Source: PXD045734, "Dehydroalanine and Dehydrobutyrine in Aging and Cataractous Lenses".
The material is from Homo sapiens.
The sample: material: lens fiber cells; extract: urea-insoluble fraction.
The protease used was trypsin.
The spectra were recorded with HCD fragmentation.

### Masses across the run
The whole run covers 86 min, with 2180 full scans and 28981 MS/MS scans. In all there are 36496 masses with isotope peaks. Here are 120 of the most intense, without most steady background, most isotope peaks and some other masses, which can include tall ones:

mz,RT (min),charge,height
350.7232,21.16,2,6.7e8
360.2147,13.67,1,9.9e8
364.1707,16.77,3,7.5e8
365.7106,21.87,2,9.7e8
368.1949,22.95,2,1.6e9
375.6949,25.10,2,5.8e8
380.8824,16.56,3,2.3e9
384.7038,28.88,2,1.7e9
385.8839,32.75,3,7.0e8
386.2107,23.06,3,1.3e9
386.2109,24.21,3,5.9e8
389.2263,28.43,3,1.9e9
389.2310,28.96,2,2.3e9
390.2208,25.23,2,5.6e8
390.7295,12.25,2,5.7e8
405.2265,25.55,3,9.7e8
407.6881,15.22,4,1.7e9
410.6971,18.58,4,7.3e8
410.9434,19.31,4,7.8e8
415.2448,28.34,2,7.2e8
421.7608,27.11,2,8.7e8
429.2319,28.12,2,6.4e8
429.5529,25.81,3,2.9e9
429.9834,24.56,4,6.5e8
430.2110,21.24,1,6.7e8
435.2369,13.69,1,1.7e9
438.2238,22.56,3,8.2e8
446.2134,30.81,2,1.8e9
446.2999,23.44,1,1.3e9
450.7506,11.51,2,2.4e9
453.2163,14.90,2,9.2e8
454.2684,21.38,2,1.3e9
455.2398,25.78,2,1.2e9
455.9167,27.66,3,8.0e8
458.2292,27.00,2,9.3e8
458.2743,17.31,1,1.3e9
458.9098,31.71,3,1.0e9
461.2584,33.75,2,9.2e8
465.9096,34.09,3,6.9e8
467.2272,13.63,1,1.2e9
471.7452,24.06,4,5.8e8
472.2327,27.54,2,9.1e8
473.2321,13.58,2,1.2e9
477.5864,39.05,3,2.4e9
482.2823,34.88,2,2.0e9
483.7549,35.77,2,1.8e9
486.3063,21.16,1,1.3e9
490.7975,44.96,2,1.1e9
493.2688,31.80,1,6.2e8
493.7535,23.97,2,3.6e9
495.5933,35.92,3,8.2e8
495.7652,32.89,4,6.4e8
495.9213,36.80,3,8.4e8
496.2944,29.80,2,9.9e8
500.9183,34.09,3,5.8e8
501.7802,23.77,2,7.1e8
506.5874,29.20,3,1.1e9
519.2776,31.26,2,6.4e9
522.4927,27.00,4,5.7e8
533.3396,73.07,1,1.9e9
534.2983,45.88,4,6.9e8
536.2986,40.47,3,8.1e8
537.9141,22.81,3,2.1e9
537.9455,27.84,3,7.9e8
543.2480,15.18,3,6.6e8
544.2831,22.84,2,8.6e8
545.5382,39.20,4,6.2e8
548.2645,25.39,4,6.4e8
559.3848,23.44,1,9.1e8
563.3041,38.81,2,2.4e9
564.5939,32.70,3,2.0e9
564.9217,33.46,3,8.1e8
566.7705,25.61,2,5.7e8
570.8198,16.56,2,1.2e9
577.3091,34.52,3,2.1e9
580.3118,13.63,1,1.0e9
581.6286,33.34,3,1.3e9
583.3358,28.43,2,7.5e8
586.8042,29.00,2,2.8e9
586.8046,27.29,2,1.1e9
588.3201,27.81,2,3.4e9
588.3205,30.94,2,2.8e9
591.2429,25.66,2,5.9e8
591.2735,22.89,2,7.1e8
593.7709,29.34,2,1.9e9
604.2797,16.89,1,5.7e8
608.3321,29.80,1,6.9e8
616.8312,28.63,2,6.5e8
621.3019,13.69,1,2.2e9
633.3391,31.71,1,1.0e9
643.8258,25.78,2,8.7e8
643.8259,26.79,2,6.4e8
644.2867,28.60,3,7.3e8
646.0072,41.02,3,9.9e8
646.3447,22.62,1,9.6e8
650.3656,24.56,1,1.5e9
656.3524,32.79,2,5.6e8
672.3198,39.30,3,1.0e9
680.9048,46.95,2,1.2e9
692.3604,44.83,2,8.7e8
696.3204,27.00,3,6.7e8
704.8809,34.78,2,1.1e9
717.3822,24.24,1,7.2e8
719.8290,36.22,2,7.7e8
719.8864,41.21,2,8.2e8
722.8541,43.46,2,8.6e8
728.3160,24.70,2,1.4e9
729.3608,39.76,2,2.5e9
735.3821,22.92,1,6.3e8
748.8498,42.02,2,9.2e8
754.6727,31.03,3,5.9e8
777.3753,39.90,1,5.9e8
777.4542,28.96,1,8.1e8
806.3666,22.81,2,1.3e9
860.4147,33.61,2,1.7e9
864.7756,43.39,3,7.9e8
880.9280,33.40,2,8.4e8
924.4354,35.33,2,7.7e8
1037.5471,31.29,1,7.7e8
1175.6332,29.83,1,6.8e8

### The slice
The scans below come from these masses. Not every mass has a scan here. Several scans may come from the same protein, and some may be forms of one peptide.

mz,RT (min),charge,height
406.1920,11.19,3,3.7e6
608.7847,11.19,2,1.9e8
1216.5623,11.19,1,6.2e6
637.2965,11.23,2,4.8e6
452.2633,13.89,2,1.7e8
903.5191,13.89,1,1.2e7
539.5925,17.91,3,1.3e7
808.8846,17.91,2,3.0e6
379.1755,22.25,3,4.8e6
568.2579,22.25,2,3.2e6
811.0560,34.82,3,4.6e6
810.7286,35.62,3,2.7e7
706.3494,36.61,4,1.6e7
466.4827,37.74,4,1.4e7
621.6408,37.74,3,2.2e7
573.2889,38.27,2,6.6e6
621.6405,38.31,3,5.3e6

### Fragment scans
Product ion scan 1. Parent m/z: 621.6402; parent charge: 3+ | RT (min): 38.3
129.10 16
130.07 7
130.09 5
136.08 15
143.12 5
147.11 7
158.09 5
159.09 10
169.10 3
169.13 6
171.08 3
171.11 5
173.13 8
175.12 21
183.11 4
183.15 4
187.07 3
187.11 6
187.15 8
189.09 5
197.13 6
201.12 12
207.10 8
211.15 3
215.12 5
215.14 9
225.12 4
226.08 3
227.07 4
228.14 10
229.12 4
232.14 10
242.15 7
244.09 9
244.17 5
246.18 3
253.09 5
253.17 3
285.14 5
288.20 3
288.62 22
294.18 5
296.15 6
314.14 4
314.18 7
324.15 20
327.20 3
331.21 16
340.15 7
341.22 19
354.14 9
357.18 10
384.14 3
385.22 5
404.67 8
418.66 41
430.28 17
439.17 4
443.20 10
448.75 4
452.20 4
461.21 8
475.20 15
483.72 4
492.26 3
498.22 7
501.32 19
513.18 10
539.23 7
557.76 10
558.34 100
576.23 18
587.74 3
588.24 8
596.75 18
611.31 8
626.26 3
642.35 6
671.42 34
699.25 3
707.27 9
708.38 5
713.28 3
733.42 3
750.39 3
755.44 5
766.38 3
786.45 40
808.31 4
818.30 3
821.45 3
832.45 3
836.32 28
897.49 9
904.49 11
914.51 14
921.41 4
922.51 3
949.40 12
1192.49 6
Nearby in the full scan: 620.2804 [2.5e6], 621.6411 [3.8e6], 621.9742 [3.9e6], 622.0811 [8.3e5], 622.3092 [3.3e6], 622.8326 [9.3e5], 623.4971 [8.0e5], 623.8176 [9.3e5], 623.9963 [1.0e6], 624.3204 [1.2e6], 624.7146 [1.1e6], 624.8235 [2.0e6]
Peptide matches:
1) HWHDMELQN(deam)LGAVVGR (near certain, 99%)
Source protein: Phakinin (BFSP2, Q13515)
Interpreted peaks: 175.12 y1, 232.14 y2, 331.21 y3, 430.28 y4, 501.32 y5, 558.34 y6, 671.42 y7, 786.45 y8, 914.51 y9, 324.15 b2, 461.21 b3, 576.23 b4, 288.62 b4^2, 707.27 b5, 354.14 b5^2, 836.32 b6, 418.66 b6^2, 949.40 b7, 475.20 b7^2, 539.23 b8^2, 1192.49 b9, 596.75 b9^2, 158.09 y1-NH3, 215.12 y2-NH3, 314.18 y3-NH3, 385.22 y8-NH3^2, 897.49 y9-NH3, 443.20 b3-H2O, 818.30 b6-H2O, 587.74 b9-H2O^2, 588.24 b9-NH3^2, 296.15 a2, 921.41 a7, 143.12 int(LG-CO), 171.11 int(LG), 201.12 int(N(deam)L-CO), 228.14 int(GAV), 229.12 int(N(deam)L), 242.15 int(LQ), 244.09 int(QN(deam)), 253.09 int(HD), 327.20 int(GAVV), 341.22 int(LGAV), 357.18 int(LQN(deam)), 384.14 int(HDM), 439.17 int(WHD), 513.18 int(HDME), 159.09 immonium W

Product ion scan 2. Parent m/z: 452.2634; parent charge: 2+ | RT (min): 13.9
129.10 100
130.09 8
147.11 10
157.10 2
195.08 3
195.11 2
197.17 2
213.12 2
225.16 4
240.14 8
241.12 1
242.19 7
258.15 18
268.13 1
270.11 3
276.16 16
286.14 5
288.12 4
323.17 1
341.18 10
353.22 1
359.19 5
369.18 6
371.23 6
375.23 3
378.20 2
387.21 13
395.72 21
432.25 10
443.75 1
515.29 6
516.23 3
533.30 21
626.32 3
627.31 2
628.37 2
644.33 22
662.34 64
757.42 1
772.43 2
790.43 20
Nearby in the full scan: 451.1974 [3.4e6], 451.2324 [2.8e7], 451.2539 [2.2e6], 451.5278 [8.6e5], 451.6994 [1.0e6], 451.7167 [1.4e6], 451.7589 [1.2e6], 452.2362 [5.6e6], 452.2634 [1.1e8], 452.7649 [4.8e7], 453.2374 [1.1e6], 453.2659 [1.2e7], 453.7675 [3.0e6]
Peptide matches:
1) LKETGVEK (near certain, 99%)
Source protein: Beta-crystallin B2 (CRYBB2, P43320)
Interpreted peaks: 147.11 y1, 276.16 y2, 375.23 y3, 432.25 y4, 533.30 y5, 662.34 y6, 790.43 y7, 395.72 y7^2, 242.19 b2, 371.23 b3, 628.37 b6, 757.42 b7, 129.10 y1-H2O, 130.09 y1-NH3, 258.15 y2-H2O, 515.29 y5-H2O, 644.33 y6-H2O, 772.43 y7-H2O, 387.21 y7-NH3^2, 225.16 b2-NH3, 353.22 b3-H2O, 443.75 p-NH3^2, 157.10 int(GV), 268.13 int(GVE-H2O), 270.11 int(ETG-H2O), 286.14 int(GVE), 288.12 int(ETG), 341.18 int(KET-H2O), 359.19 int(KET)

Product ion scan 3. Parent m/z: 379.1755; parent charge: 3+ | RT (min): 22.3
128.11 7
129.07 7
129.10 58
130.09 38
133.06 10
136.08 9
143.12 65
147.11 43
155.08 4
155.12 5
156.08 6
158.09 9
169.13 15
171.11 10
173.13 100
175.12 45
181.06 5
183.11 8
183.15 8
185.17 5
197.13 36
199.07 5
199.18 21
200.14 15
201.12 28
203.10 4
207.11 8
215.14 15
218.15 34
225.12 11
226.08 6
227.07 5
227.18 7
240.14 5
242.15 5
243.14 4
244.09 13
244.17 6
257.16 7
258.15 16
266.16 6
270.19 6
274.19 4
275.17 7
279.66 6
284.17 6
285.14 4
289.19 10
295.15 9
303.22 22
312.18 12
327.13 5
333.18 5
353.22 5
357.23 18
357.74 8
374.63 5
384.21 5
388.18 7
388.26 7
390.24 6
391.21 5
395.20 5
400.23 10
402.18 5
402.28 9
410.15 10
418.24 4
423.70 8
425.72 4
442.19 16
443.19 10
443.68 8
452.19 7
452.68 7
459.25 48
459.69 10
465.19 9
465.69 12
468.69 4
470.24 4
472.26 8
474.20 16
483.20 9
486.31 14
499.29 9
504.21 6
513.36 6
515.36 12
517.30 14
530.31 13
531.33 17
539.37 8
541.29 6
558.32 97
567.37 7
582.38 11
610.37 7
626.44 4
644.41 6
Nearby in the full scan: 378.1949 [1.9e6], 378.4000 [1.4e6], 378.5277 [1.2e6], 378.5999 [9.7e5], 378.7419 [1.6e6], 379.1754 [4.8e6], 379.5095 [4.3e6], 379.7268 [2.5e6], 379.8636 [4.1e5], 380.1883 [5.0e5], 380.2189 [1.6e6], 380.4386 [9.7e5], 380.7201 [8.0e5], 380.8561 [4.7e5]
Peptide matches:
1) GLENTLHDAK + a calcium ion in place of two protons (+37.947 Da) (site open) (very likely, 90%)
Source protein: Phakinin (BFSP2, Q13515)
Interpreted peaks: 147.11 y1, 218.15 y2, 333.18 y3, 470.24 y4, 483.20 y8^2, 171.11 b2, 402.18 b7^2, 459.69 b8^2, 129.10 y1-H2O, 130.09 y1-NH3, 200.14 y2-H2O, 201.12 y2-NH3, 474.20 y8-H2O^2, 143.12 a2

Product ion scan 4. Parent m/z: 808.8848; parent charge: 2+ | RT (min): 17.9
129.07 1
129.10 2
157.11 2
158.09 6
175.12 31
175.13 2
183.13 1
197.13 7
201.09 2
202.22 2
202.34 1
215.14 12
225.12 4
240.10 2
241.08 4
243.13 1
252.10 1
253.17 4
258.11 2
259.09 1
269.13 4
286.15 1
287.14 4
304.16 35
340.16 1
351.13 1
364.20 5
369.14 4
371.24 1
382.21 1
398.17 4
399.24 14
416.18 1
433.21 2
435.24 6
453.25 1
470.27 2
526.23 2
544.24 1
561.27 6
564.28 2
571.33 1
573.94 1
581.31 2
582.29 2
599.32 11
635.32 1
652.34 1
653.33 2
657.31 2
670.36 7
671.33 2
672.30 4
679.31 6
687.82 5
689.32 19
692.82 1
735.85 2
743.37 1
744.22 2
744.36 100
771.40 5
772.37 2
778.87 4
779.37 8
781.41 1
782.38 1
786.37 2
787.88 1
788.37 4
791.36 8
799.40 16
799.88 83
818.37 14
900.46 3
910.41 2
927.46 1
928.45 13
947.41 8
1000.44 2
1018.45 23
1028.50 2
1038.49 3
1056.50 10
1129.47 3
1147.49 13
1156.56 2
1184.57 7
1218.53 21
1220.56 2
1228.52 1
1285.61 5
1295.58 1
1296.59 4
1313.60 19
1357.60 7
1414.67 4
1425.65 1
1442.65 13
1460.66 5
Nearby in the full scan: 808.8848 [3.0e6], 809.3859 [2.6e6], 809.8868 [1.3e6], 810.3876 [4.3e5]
Peptide matches:
1) EIRAEAEQ(deam)QQQ(deam)ER (near certain, 98%)
Source protein: Phakinin (BFSP2, Q13515)
Interpreted peaks: 175.12 y1, 304.16 y2, 433.21 y3, 561.27 y4, 689.32 y5, 818.37 y6, 947.41 y7, 1018.45 y8, 1147.49 y9, 1218.53 y10, 687.82 y11^2, 744.36 y12^2, 243.13 b2, 399.24 b3, 470.27 b4, 599.32 b5, 670.36 b6, 799.40 b7, 928.45 b8, 1056.50 b9, 1184.57 b10, 1313.60 b11, 657.31 b11^2, 1442.65 b12, 157.11 y1-H2O, 158.09 y1-NH3, 286.15 y2-H2O, 287.14 y2-NH3, 416.18 y3-NH3, 544.24 y4-NH3, 672.30 y5-NH3, 1000.44 y8-H2O, 1129.47 y9-H2O, 1357.60 y11-NH3, 679.31 y11-NH3^2, 735.85 y12-NH3^2, 225.12 b2-H2O, 382.21 b3-NH3, 453.25 b4-NH3, 581.31 b5-H2O, 582.29 b5-NH3, 652.34 b6-H2O, 653.33 b6-NH3, 1038.49 b9-H2O, 1296.59 b11-NH3, 215.14 a2, 371.24 a3, 571.33 a5, 1028.50 a9, 1156.56 a10, 1285.61 a11, 799.88 p-H2O^2, 201.09 int(AE), 241.08 int(EQ(deam)-H2O), 258.11 int(Q(deam)Q), 259.09 int(EQ(deam))

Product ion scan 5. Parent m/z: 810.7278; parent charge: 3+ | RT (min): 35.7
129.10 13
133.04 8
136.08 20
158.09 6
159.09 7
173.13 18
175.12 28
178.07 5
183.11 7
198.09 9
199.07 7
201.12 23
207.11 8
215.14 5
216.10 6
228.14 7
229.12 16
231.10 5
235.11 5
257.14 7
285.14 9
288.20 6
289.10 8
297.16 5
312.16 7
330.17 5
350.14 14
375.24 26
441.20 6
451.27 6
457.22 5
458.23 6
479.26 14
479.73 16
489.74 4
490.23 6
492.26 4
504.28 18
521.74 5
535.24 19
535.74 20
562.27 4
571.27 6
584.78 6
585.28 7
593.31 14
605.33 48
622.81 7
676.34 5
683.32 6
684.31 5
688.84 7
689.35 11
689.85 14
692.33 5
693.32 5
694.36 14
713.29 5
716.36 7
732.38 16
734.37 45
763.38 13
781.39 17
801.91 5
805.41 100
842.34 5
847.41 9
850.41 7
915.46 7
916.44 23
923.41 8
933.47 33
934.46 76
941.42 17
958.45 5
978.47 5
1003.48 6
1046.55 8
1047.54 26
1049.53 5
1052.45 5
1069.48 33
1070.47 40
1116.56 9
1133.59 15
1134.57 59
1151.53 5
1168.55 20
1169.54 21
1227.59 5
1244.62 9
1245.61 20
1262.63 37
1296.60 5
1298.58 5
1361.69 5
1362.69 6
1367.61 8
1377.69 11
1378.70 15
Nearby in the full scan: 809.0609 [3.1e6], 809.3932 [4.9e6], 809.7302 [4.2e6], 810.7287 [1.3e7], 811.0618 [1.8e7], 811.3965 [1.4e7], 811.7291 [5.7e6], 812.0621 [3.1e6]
Peptide matches:
1) VELHNTSC(cam)QVQSLQ(deam)AETESLR (very likely, 85%)
2) other (long shot, 15%)
Source protein: Phakinin (BFSP2, Q13515)
Interpreted peaks: 175.12 y1, 288.20 y2, 375.24 y3, 504.28 y4, 605.33 y5, 734.37 y6, 805.41 y7, 934.46 y8, 1047.54 y9, 1134.57 y10, 1262.63 y11, 1361.69 y12, 229.12 b2, 479.26 b4, 593.31 b5, 297.16 b5^2, 694.36 b6, 781.39 b7, 941.42 b8, 1069.48 b9, 535.24 b9^2, 1168.55 b10, 584.78 b10^2, 1296.60 b11, 692.33 b12^2, 158.09 y1-NH3, 716.36 y6-H2O, 916.44 y8-H2O, 1116.56 y10-H2O, 1244.62 y11-H2O, 1245.61 y11-NH3, 622.81 y11-H2O^2, 676.34 b6-H2O, 763.38 b7-H2O, 923.41 b8-H2O, 1052.45 b9-NH3, 1151.53 b10-NH3, 683.32 b12-H2O^2, 201.12 a2, 451.27 a4, 198.09 int(NT-H2O), 216.10 int(NT), 228.14 int(QV), 231.10 int(ET), 289.10 int(C(cam)Q), 312.16 int(SLQ(deam)-H2O), 330.17 int(SLQ(deam)), 133.04 immonium C(cam), 535.74 b9^2 iso1, 585.28 b10^2 iso1, 1362.69 y12 iso1

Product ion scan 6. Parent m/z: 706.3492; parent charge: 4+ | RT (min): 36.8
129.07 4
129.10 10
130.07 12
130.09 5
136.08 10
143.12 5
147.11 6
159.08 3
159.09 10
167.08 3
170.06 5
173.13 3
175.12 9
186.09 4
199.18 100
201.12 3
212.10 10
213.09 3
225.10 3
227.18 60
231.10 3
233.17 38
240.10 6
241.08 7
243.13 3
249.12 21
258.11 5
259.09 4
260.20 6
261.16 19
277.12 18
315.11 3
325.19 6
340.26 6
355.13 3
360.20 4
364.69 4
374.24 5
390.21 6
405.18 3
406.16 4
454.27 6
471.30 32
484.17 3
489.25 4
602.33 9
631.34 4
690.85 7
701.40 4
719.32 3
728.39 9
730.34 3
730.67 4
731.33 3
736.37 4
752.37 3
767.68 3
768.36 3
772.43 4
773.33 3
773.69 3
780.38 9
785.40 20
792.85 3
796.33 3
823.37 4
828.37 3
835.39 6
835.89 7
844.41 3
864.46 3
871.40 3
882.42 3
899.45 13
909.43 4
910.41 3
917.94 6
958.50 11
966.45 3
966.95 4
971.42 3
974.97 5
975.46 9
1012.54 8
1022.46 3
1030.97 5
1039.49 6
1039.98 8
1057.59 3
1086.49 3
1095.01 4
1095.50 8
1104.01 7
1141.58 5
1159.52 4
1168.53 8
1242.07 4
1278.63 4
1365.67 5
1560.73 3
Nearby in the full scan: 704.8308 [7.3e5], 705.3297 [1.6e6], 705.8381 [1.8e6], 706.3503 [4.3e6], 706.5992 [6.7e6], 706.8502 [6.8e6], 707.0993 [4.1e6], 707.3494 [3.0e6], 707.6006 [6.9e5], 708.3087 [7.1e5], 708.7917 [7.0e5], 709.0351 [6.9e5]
Peptide matches:
1) IIIFEQ(deam)ENFQGHSHELNGPC(cam)PNLK (toss-up, 50%)
2) IIIFEQEN(deam)FQGHSHELNGPC(cam)PNLK (toss-up, 45%)
Source protein: Beta-crystallin B2 (CRYBB2, P43320)
Interpreted peaks (top candidate): 147.11 y1, 260.20 y2, 374.24 y3, 471.30 y4, 728.39 y6, 364.69 y6^2, 785.40 y7, 899.45 y8, 1012.54 y9, 1141.58 y10, 1278.63 y11, 1365.67 y12, 780.38 y14^2, 844.41 y15^2, 917.94 y16^2, 974.97 y17^2, 1039.49 y18^2, 1104.01 y19^2, 1168.53 y20^2, 1242.07 y21^2, 828.37 y21^3, 227.18 b2, 340.26 b3, 129.10 y1-H2O, 130.09 y1-NH3, 454.27 y4-NH3, 882.42 y8-NH3, 835.89 y15-NH3^2, 909.43 y16-NH3^2, 966.45 y17-NH3^2, 1030.97 y18-NH3^2, 1095.01 y19-H2O^2, 1095.50 y19-NH3^2, 1159.52 y20-H2O^2, 199.18 a2, 212.10 int(PN), 225.10 int(HS), 233.17 int(IF-CO), 243.13 int(EL), 249.12 int(FE-CO), 261.16 int(IF), 277.12 int(FE), 315.11 int(GPC(cam)), 325.19 int(PNL), 390.21 int(IFE), 406.16 int(FEQ(deam)), 966.95 y17-NH3^2 iso1, 1039.98 y18^2 iso1

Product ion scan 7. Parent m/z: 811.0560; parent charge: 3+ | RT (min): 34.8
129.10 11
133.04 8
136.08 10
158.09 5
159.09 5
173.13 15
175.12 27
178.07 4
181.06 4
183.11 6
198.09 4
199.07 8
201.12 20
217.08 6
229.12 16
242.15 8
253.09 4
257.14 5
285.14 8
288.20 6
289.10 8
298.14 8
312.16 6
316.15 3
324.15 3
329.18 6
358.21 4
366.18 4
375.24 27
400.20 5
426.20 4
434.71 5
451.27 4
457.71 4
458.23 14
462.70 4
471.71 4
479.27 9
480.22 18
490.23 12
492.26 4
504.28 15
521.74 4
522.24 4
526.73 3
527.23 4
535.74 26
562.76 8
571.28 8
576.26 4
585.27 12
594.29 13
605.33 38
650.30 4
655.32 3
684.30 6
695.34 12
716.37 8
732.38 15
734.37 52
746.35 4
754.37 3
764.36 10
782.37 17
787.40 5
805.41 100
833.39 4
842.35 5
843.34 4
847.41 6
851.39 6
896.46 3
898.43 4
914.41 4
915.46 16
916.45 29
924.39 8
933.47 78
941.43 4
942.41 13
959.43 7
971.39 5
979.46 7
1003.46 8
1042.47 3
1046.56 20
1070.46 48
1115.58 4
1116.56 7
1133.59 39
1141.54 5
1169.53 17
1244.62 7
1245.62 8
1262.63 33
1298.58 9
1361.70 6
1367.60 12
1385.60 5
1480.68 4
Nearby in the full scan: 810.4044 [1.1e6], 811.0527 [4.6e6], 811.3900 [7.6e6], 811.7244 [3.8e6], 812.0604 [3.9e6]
Relative to scan 5, this peptide measures about 0.98 Da heavier. Recurring here: scan 5's y2, y3, y4, y5, y6, y7, y11 and y12. Moved by the same mass: scan 5's b5 to 594.29, b6 to 695.34, b7 to 782.37, b8 to 942.41, b9 to 1070.46.
Peptide matches:
1) VELHN(deam)TSC(cam)QVQ(deam)SLQAETESLR (near certain, 99%)
Source protein: Phakinin (BFSP2, Q13515)
Interpreted peaks: 175.12 y1, 288.20 y2, 375.24 y3, 504.28 y4, 605.33 y5, 734.37 y6, 805.41 y7, 933.47 y8, 1046.56 y9, 1133.59 y10, 1262.63 y11, 1361.70 y12, 229.12 b2, 479.27 b4, 594.29 b5, 695.34 b6, 782.37 b7, 942.41 b8, 471.71 b8^2, 1070.46 b9, 535.74 b9^2, 1169.53 b10, 585.27 b10^2, 1298.58 b11, 1385.60 b12, 158.09 y1-NH3, 358.21 y3-NH3, 716.37 y6-H2O, 787.40 y7-H2O, 915.46 y8-H2O, 916.45 y8-NH3, 458.23 y8-H2O^2, 1115.58 y10-H2O, 1116.56 y10-NH3, 1244.62 y11-H2O, 764.36 b7-H2O, 924.39 b8-H2O, 462.70 b8-H2O^2, 526.73 b9-H2O^2, 527.23 b9-NH3^2, 1367.60 b12-H2O, 684.30 b12-H2O^2, 1480.68 b13-H2O, 201.12 a2, 451.27 a4, 914.41 a8, 1042.47 a9, 1141.54 a10, 199.07 int(N(deam)T-H2O), 217.08 int(N(deam)T), 242.15 int(LQ), 253.09 int(HN(deam)), 289.10 int(C(cam)Q), 298.14 int(VQ(deam)S-H2O), 316.15 int(VQ(deam)S), 329.18 int(SLQ), 366.18 int(LHN(deam)), 133.04 immonium C(cam), 1245.62 y11-H2O iso1

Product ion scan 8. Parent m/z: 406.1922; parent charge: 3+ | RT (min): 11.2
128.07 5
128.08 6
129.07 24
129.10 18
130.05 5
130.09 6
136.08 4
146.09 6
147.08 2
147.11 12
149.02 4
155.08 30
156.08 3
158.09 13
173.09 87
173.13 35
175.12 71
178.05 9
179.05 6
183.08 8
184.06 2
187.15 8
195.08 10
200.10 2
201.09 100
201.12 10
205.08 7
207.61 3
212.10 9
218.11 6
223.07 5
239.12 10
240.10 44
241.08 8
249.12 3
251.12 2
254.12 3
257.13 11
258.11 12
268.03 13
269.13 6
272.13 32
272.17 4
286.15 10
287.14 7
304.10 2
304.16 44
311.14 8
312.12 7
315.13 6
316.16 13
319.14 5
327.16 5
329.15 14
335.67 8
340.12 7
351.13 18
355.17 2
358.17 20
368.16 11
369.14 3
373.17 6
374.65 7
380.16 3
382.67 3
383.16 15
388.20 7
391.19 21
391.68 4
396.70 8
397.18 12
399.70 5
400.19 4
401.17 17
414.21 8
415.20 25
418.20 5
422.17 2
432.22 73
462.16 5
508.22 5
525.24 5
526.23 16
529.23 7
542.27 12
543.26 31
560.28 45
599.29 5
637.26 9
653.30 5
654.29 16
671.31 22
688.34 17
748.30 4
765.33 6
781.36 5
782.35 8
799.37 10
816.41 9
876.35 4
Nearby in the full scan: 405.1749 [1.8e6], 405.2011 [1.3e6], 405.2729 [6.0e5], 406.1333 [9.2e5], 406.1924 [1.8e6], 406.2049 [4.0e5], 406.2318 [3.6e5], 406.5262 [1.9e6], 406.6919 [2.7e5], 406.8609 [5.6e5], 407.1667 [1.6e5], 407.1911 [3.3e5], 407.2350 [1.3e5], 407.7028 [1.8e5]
Peptide matches:
1) AEAEQQQQER (near certain, 99%)
Source protein: Phakinin (BFSP2, Q13515)
Interpreted peaks: 175.12 y1, 304.16 y2, 432.22 y3, 560.28 y4, 688.34 y5, 816.41 y6, 201.09 b2, 272.13 b3, 401.17 b4, 529.23 b5, 158.09 y1-NH3, 286.15 y2-H2O, 287.14 y2-NH3, 414.21 y3-H2O, 415.20 y3-NH3, 207.61 y3-H2O^2, 542.27 y4-H2O, 543.26 y4-NH3, 671.31 y5-NH3, 335.67 y5-H2O^2, 799.37 y6-NH3, 399.70 y6-H2O^2, 183.08 b2-H2O, 254.12 b3-H2O, 383.16 b4-H2O, 173.09 a2, 373.17 a4, 400.19 p-H2O^3, 240.10 int(EQ-H2O), 257.13 int(QQ), 258.11 int(EQ), 311.14 int(AEQ-H2O), 329.15 int(AEQ)

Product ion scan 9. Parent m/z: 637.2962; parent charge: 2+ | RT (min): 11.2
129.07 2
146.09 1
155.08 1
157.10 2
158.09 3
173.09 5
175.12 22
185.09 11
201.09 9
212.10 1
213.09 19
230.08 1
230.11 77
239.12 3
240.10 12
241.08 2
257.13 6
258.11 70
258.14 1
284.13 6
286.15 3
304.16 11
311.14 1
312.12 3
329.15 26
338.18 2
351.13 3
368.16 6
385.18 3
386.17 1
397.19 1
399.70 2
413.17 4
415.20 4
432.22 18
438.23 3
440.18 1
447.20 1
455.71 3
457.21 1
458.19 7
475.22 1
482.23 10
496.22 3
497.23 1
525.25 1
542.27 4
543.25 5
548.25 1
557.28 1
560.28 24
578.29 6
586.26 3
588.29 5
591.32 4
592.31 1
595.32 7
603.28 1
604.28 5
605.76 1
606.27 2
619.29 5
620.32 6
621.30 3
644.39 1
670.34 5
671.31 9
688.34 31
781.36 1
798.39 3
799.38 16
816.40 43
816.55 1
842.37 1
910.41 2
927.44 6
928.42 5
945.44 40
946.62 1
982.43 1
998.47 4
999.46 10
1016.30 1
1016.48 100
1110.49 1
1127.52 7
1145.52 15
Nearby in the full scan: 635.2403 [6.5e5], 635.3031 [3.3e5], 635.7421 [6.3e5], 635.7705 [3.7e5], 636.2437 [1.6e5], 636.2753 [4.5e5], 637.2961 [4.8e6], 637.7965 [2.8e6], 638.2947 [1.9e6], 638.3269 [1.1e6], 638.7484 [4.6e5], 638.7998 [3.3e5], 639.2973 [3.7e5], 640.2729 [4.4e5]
Relative to scan 8, this peptide measures about 57.02 Da heavier. Shared peaks include scan 8's y1, y2, y3, y4, y5 and y6. Moved by the same mass: that scan's b2 to 258.11, b3 to 329.15, b4 to 458.19.
Peptide matches:
1) (cam)-AEAEQQQQER (likely, 65%)
2) other (long shot, 35%)
Source protein: Phakinin (BFSP2, Q13515), if the peptide is right
Interpreted peaks: 175.12 y1, 304.16 y2, 432.22 y3, 560.28 y4, 688.34 y5, 816.40 y6, 945.44 y7, 1016.48 y8, 1145.52 y9, 129.07 b1, 258.11 b2, 329.15 b3, 458.19 b4, 842.37 b7, 158.09 y1-NH3, 286.15 y2-H2O, 415.20 y3-NH3, 542.27 y4-H2O, 543.25 y4-NH3, 670.34 y5-H2O, 671.31 y5-NH3, 798.39 y6-H2O, 799.38 y6-NH3, 399.70 y6-H2O^2, 927.44 y7-H2O, 928.42 y7-NH3, 998.47 y8-H2O, 999.46 y8-NH3, 1127.52 y9-H2O, 240.10 b2-H2O, 311.14 b3-H2O, 440.18 b4-H2O, 230.11 a2, 173.09 int(EA-CO), 201.09 int(EA), 257.13 int(QQ), 368.16 int(EQQ-H2O), 386.17 int(EQQ), 457.21 int(AEQQ)

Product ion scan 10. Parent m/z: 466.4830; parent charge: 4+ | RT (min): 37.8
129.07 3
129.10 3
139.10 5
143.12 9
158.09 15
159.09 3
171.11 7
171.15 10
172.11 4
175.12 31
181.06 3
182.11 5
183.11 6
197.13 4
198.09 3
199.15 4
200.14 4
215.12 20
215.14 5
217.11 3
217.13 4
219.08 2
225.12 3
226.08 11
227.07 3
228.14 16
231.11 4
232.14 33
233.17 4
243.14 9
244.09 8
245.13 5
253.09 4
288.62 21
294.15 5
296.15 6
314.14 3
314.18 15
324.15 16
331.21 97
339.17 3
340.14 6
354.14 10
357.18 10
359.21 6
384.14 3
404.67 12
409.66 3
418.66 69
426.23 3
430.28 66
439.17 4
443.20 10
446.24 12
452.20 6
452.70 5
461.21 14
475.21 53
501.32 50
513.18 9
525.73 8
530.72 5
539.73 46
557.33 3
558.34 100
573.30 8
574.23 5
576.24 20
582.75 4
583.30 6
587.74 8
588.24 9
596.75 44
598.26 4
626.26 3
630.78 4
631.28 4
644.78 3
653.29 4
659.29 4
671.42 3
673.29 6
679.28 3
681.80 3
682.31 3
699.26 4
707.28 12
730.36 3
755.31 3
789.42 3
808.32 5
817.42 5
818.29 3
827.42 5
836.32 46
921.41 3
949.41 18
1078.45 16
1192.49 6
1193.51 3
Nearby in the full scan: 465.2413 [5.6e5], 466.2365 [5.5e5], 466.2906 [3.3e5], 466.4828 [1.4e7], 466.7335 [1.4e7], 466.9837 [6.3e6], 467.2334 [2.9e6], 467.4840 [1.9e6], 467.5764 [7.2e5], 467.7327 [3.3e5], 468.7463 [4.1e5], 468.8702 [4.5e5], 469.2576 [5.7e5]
Same neutral mass as scan 1, at another charge. A modification may sit on another residue here, which would move the fragments between the two sites. Shared peaks include scan 1's b9^2, y1, y2, y3, y4, y5, y6 and y7.
Peptide matches:
1) HWHDMELQ(deam)NLGAVVGR (near certain, 98%)
Source protein: Phakinin (BFSP2, Q13515)
Interpreted peaks: 175.12 y1, 232.14 y2, 331.21 y3, 430.28 y4, 501.32 y5, 558.34 y6, 671.42 y7, 324.15 b2, 461.21 b3, 231.11 b3^2, 576.24 b4, 288.62 b4^2, 707.28 b5, 354.14 b5^2, 836.32 b6, 418.66 b6^2, 949.41 b7, 475.21 b7^2, 1078.45 b8, 539.73 b8^2, 1192.49 b9, 596.75 b9^2, 653.29 b10^2, 681.80 b11^2, 158.09 y1-NH3, 215.12 y2-NH3, 314.18 y3-NH3, 443.20 b3-H2O, 409.66 b6-H2O^2, 530.72 b8-H2O^2, 587.74 b9-H2O^2, 588.24 b9-NH3^2, 644.78 b10-NH3^2, 673.29 b11-NH3^2, 296.15 a2, 679.28 a5, 808.32 a6, 921.41 a7, 129.07 int(GA), 143.12 int(LG-CO), 171.11 int(LG), 171.15 int(VV-CO), 199.15 int(VV), 200.14 int(NL-CO), 215.14 int(EL-CO), 225.12 int(EL-H2O), 228.14 int(NL), 243.14 int(EL), 244.09 int(Q(deam)N), 253.09 int(HD), 357.18 int(LQ(deam)N), 384.14 int(HDM), 439.17 int(WHD), 513.18 int(HDME), 159.09 immonium W, 682.31 b11^2 iso1

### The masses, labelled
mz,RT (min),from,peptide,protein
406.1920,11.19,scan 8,AEAEQQQQER,BFSP2
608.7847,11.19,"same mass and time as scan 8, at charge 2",AEAEQQQQER,BFSP2
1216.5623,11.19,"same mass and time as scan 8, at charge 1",AEAEQQQQER,BFSP2
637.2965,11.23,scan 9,(cam)-AEAEQQQQER (uncertain),"BFSP2, if the peptide is right"
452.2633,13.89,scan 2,LKETGVEK,CRYBB2
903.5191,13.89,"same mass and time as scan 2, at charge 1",LKETGVEK,CRYBB2
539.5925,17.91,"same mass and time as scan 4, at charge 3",EIRAEAEQ(deam)QQQ(deam)ER,BFSP2
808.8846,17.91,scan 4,EIRAEAEQ(deam)QQQ(deam)ER,BFSP2
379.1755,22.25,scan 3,"GLENTLHDAK plus a calcium ion in place of two protons (+37.947 Da), site not determined",BFSP2
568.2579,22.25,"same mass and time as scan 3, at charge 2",GLENTLHDAK with a calcium ion in place of two protons (+37.947 Da); the site is not settled,BFSP2
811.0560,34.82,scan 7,VELHN(deam)TSC(cam)QVQ(deam)SLQAETESLR,BFSP2
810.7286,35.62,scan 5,VELHNTSC(cam)QVQSLQ(deam)AETESLR,BFSP2
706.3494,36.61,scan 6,IIIFEQ(deam)ENFQGHSHELNGPC(cam)PNLK (site uncertain),CRYBB2
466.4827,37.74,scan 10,HWHDMELQ(deam)NLGAVVGR,BFSP2
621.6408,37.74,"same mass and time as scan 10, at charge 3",HWHDMELQ(deam)NLGAVVGR,BFSP2
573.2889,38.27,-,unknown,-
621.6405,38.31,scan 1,HWHDMELQN(deam)LGAVVGR,BFSP2

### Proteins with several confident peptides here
- Scans 1, 3, 4, 5, 7, 8 and 10: 5 peptides of Phakinin (BFSP2, Q13515). These scans cover residues 319-339, 344-369 and 376-388 of its 415 residues. Scan 9 may belong here too.
- Scans 2 and 6: 2 peptides of Beta-crystallin B2 (CRYBB2, P43320). These scans cover residues 19-48 of its 205 residues.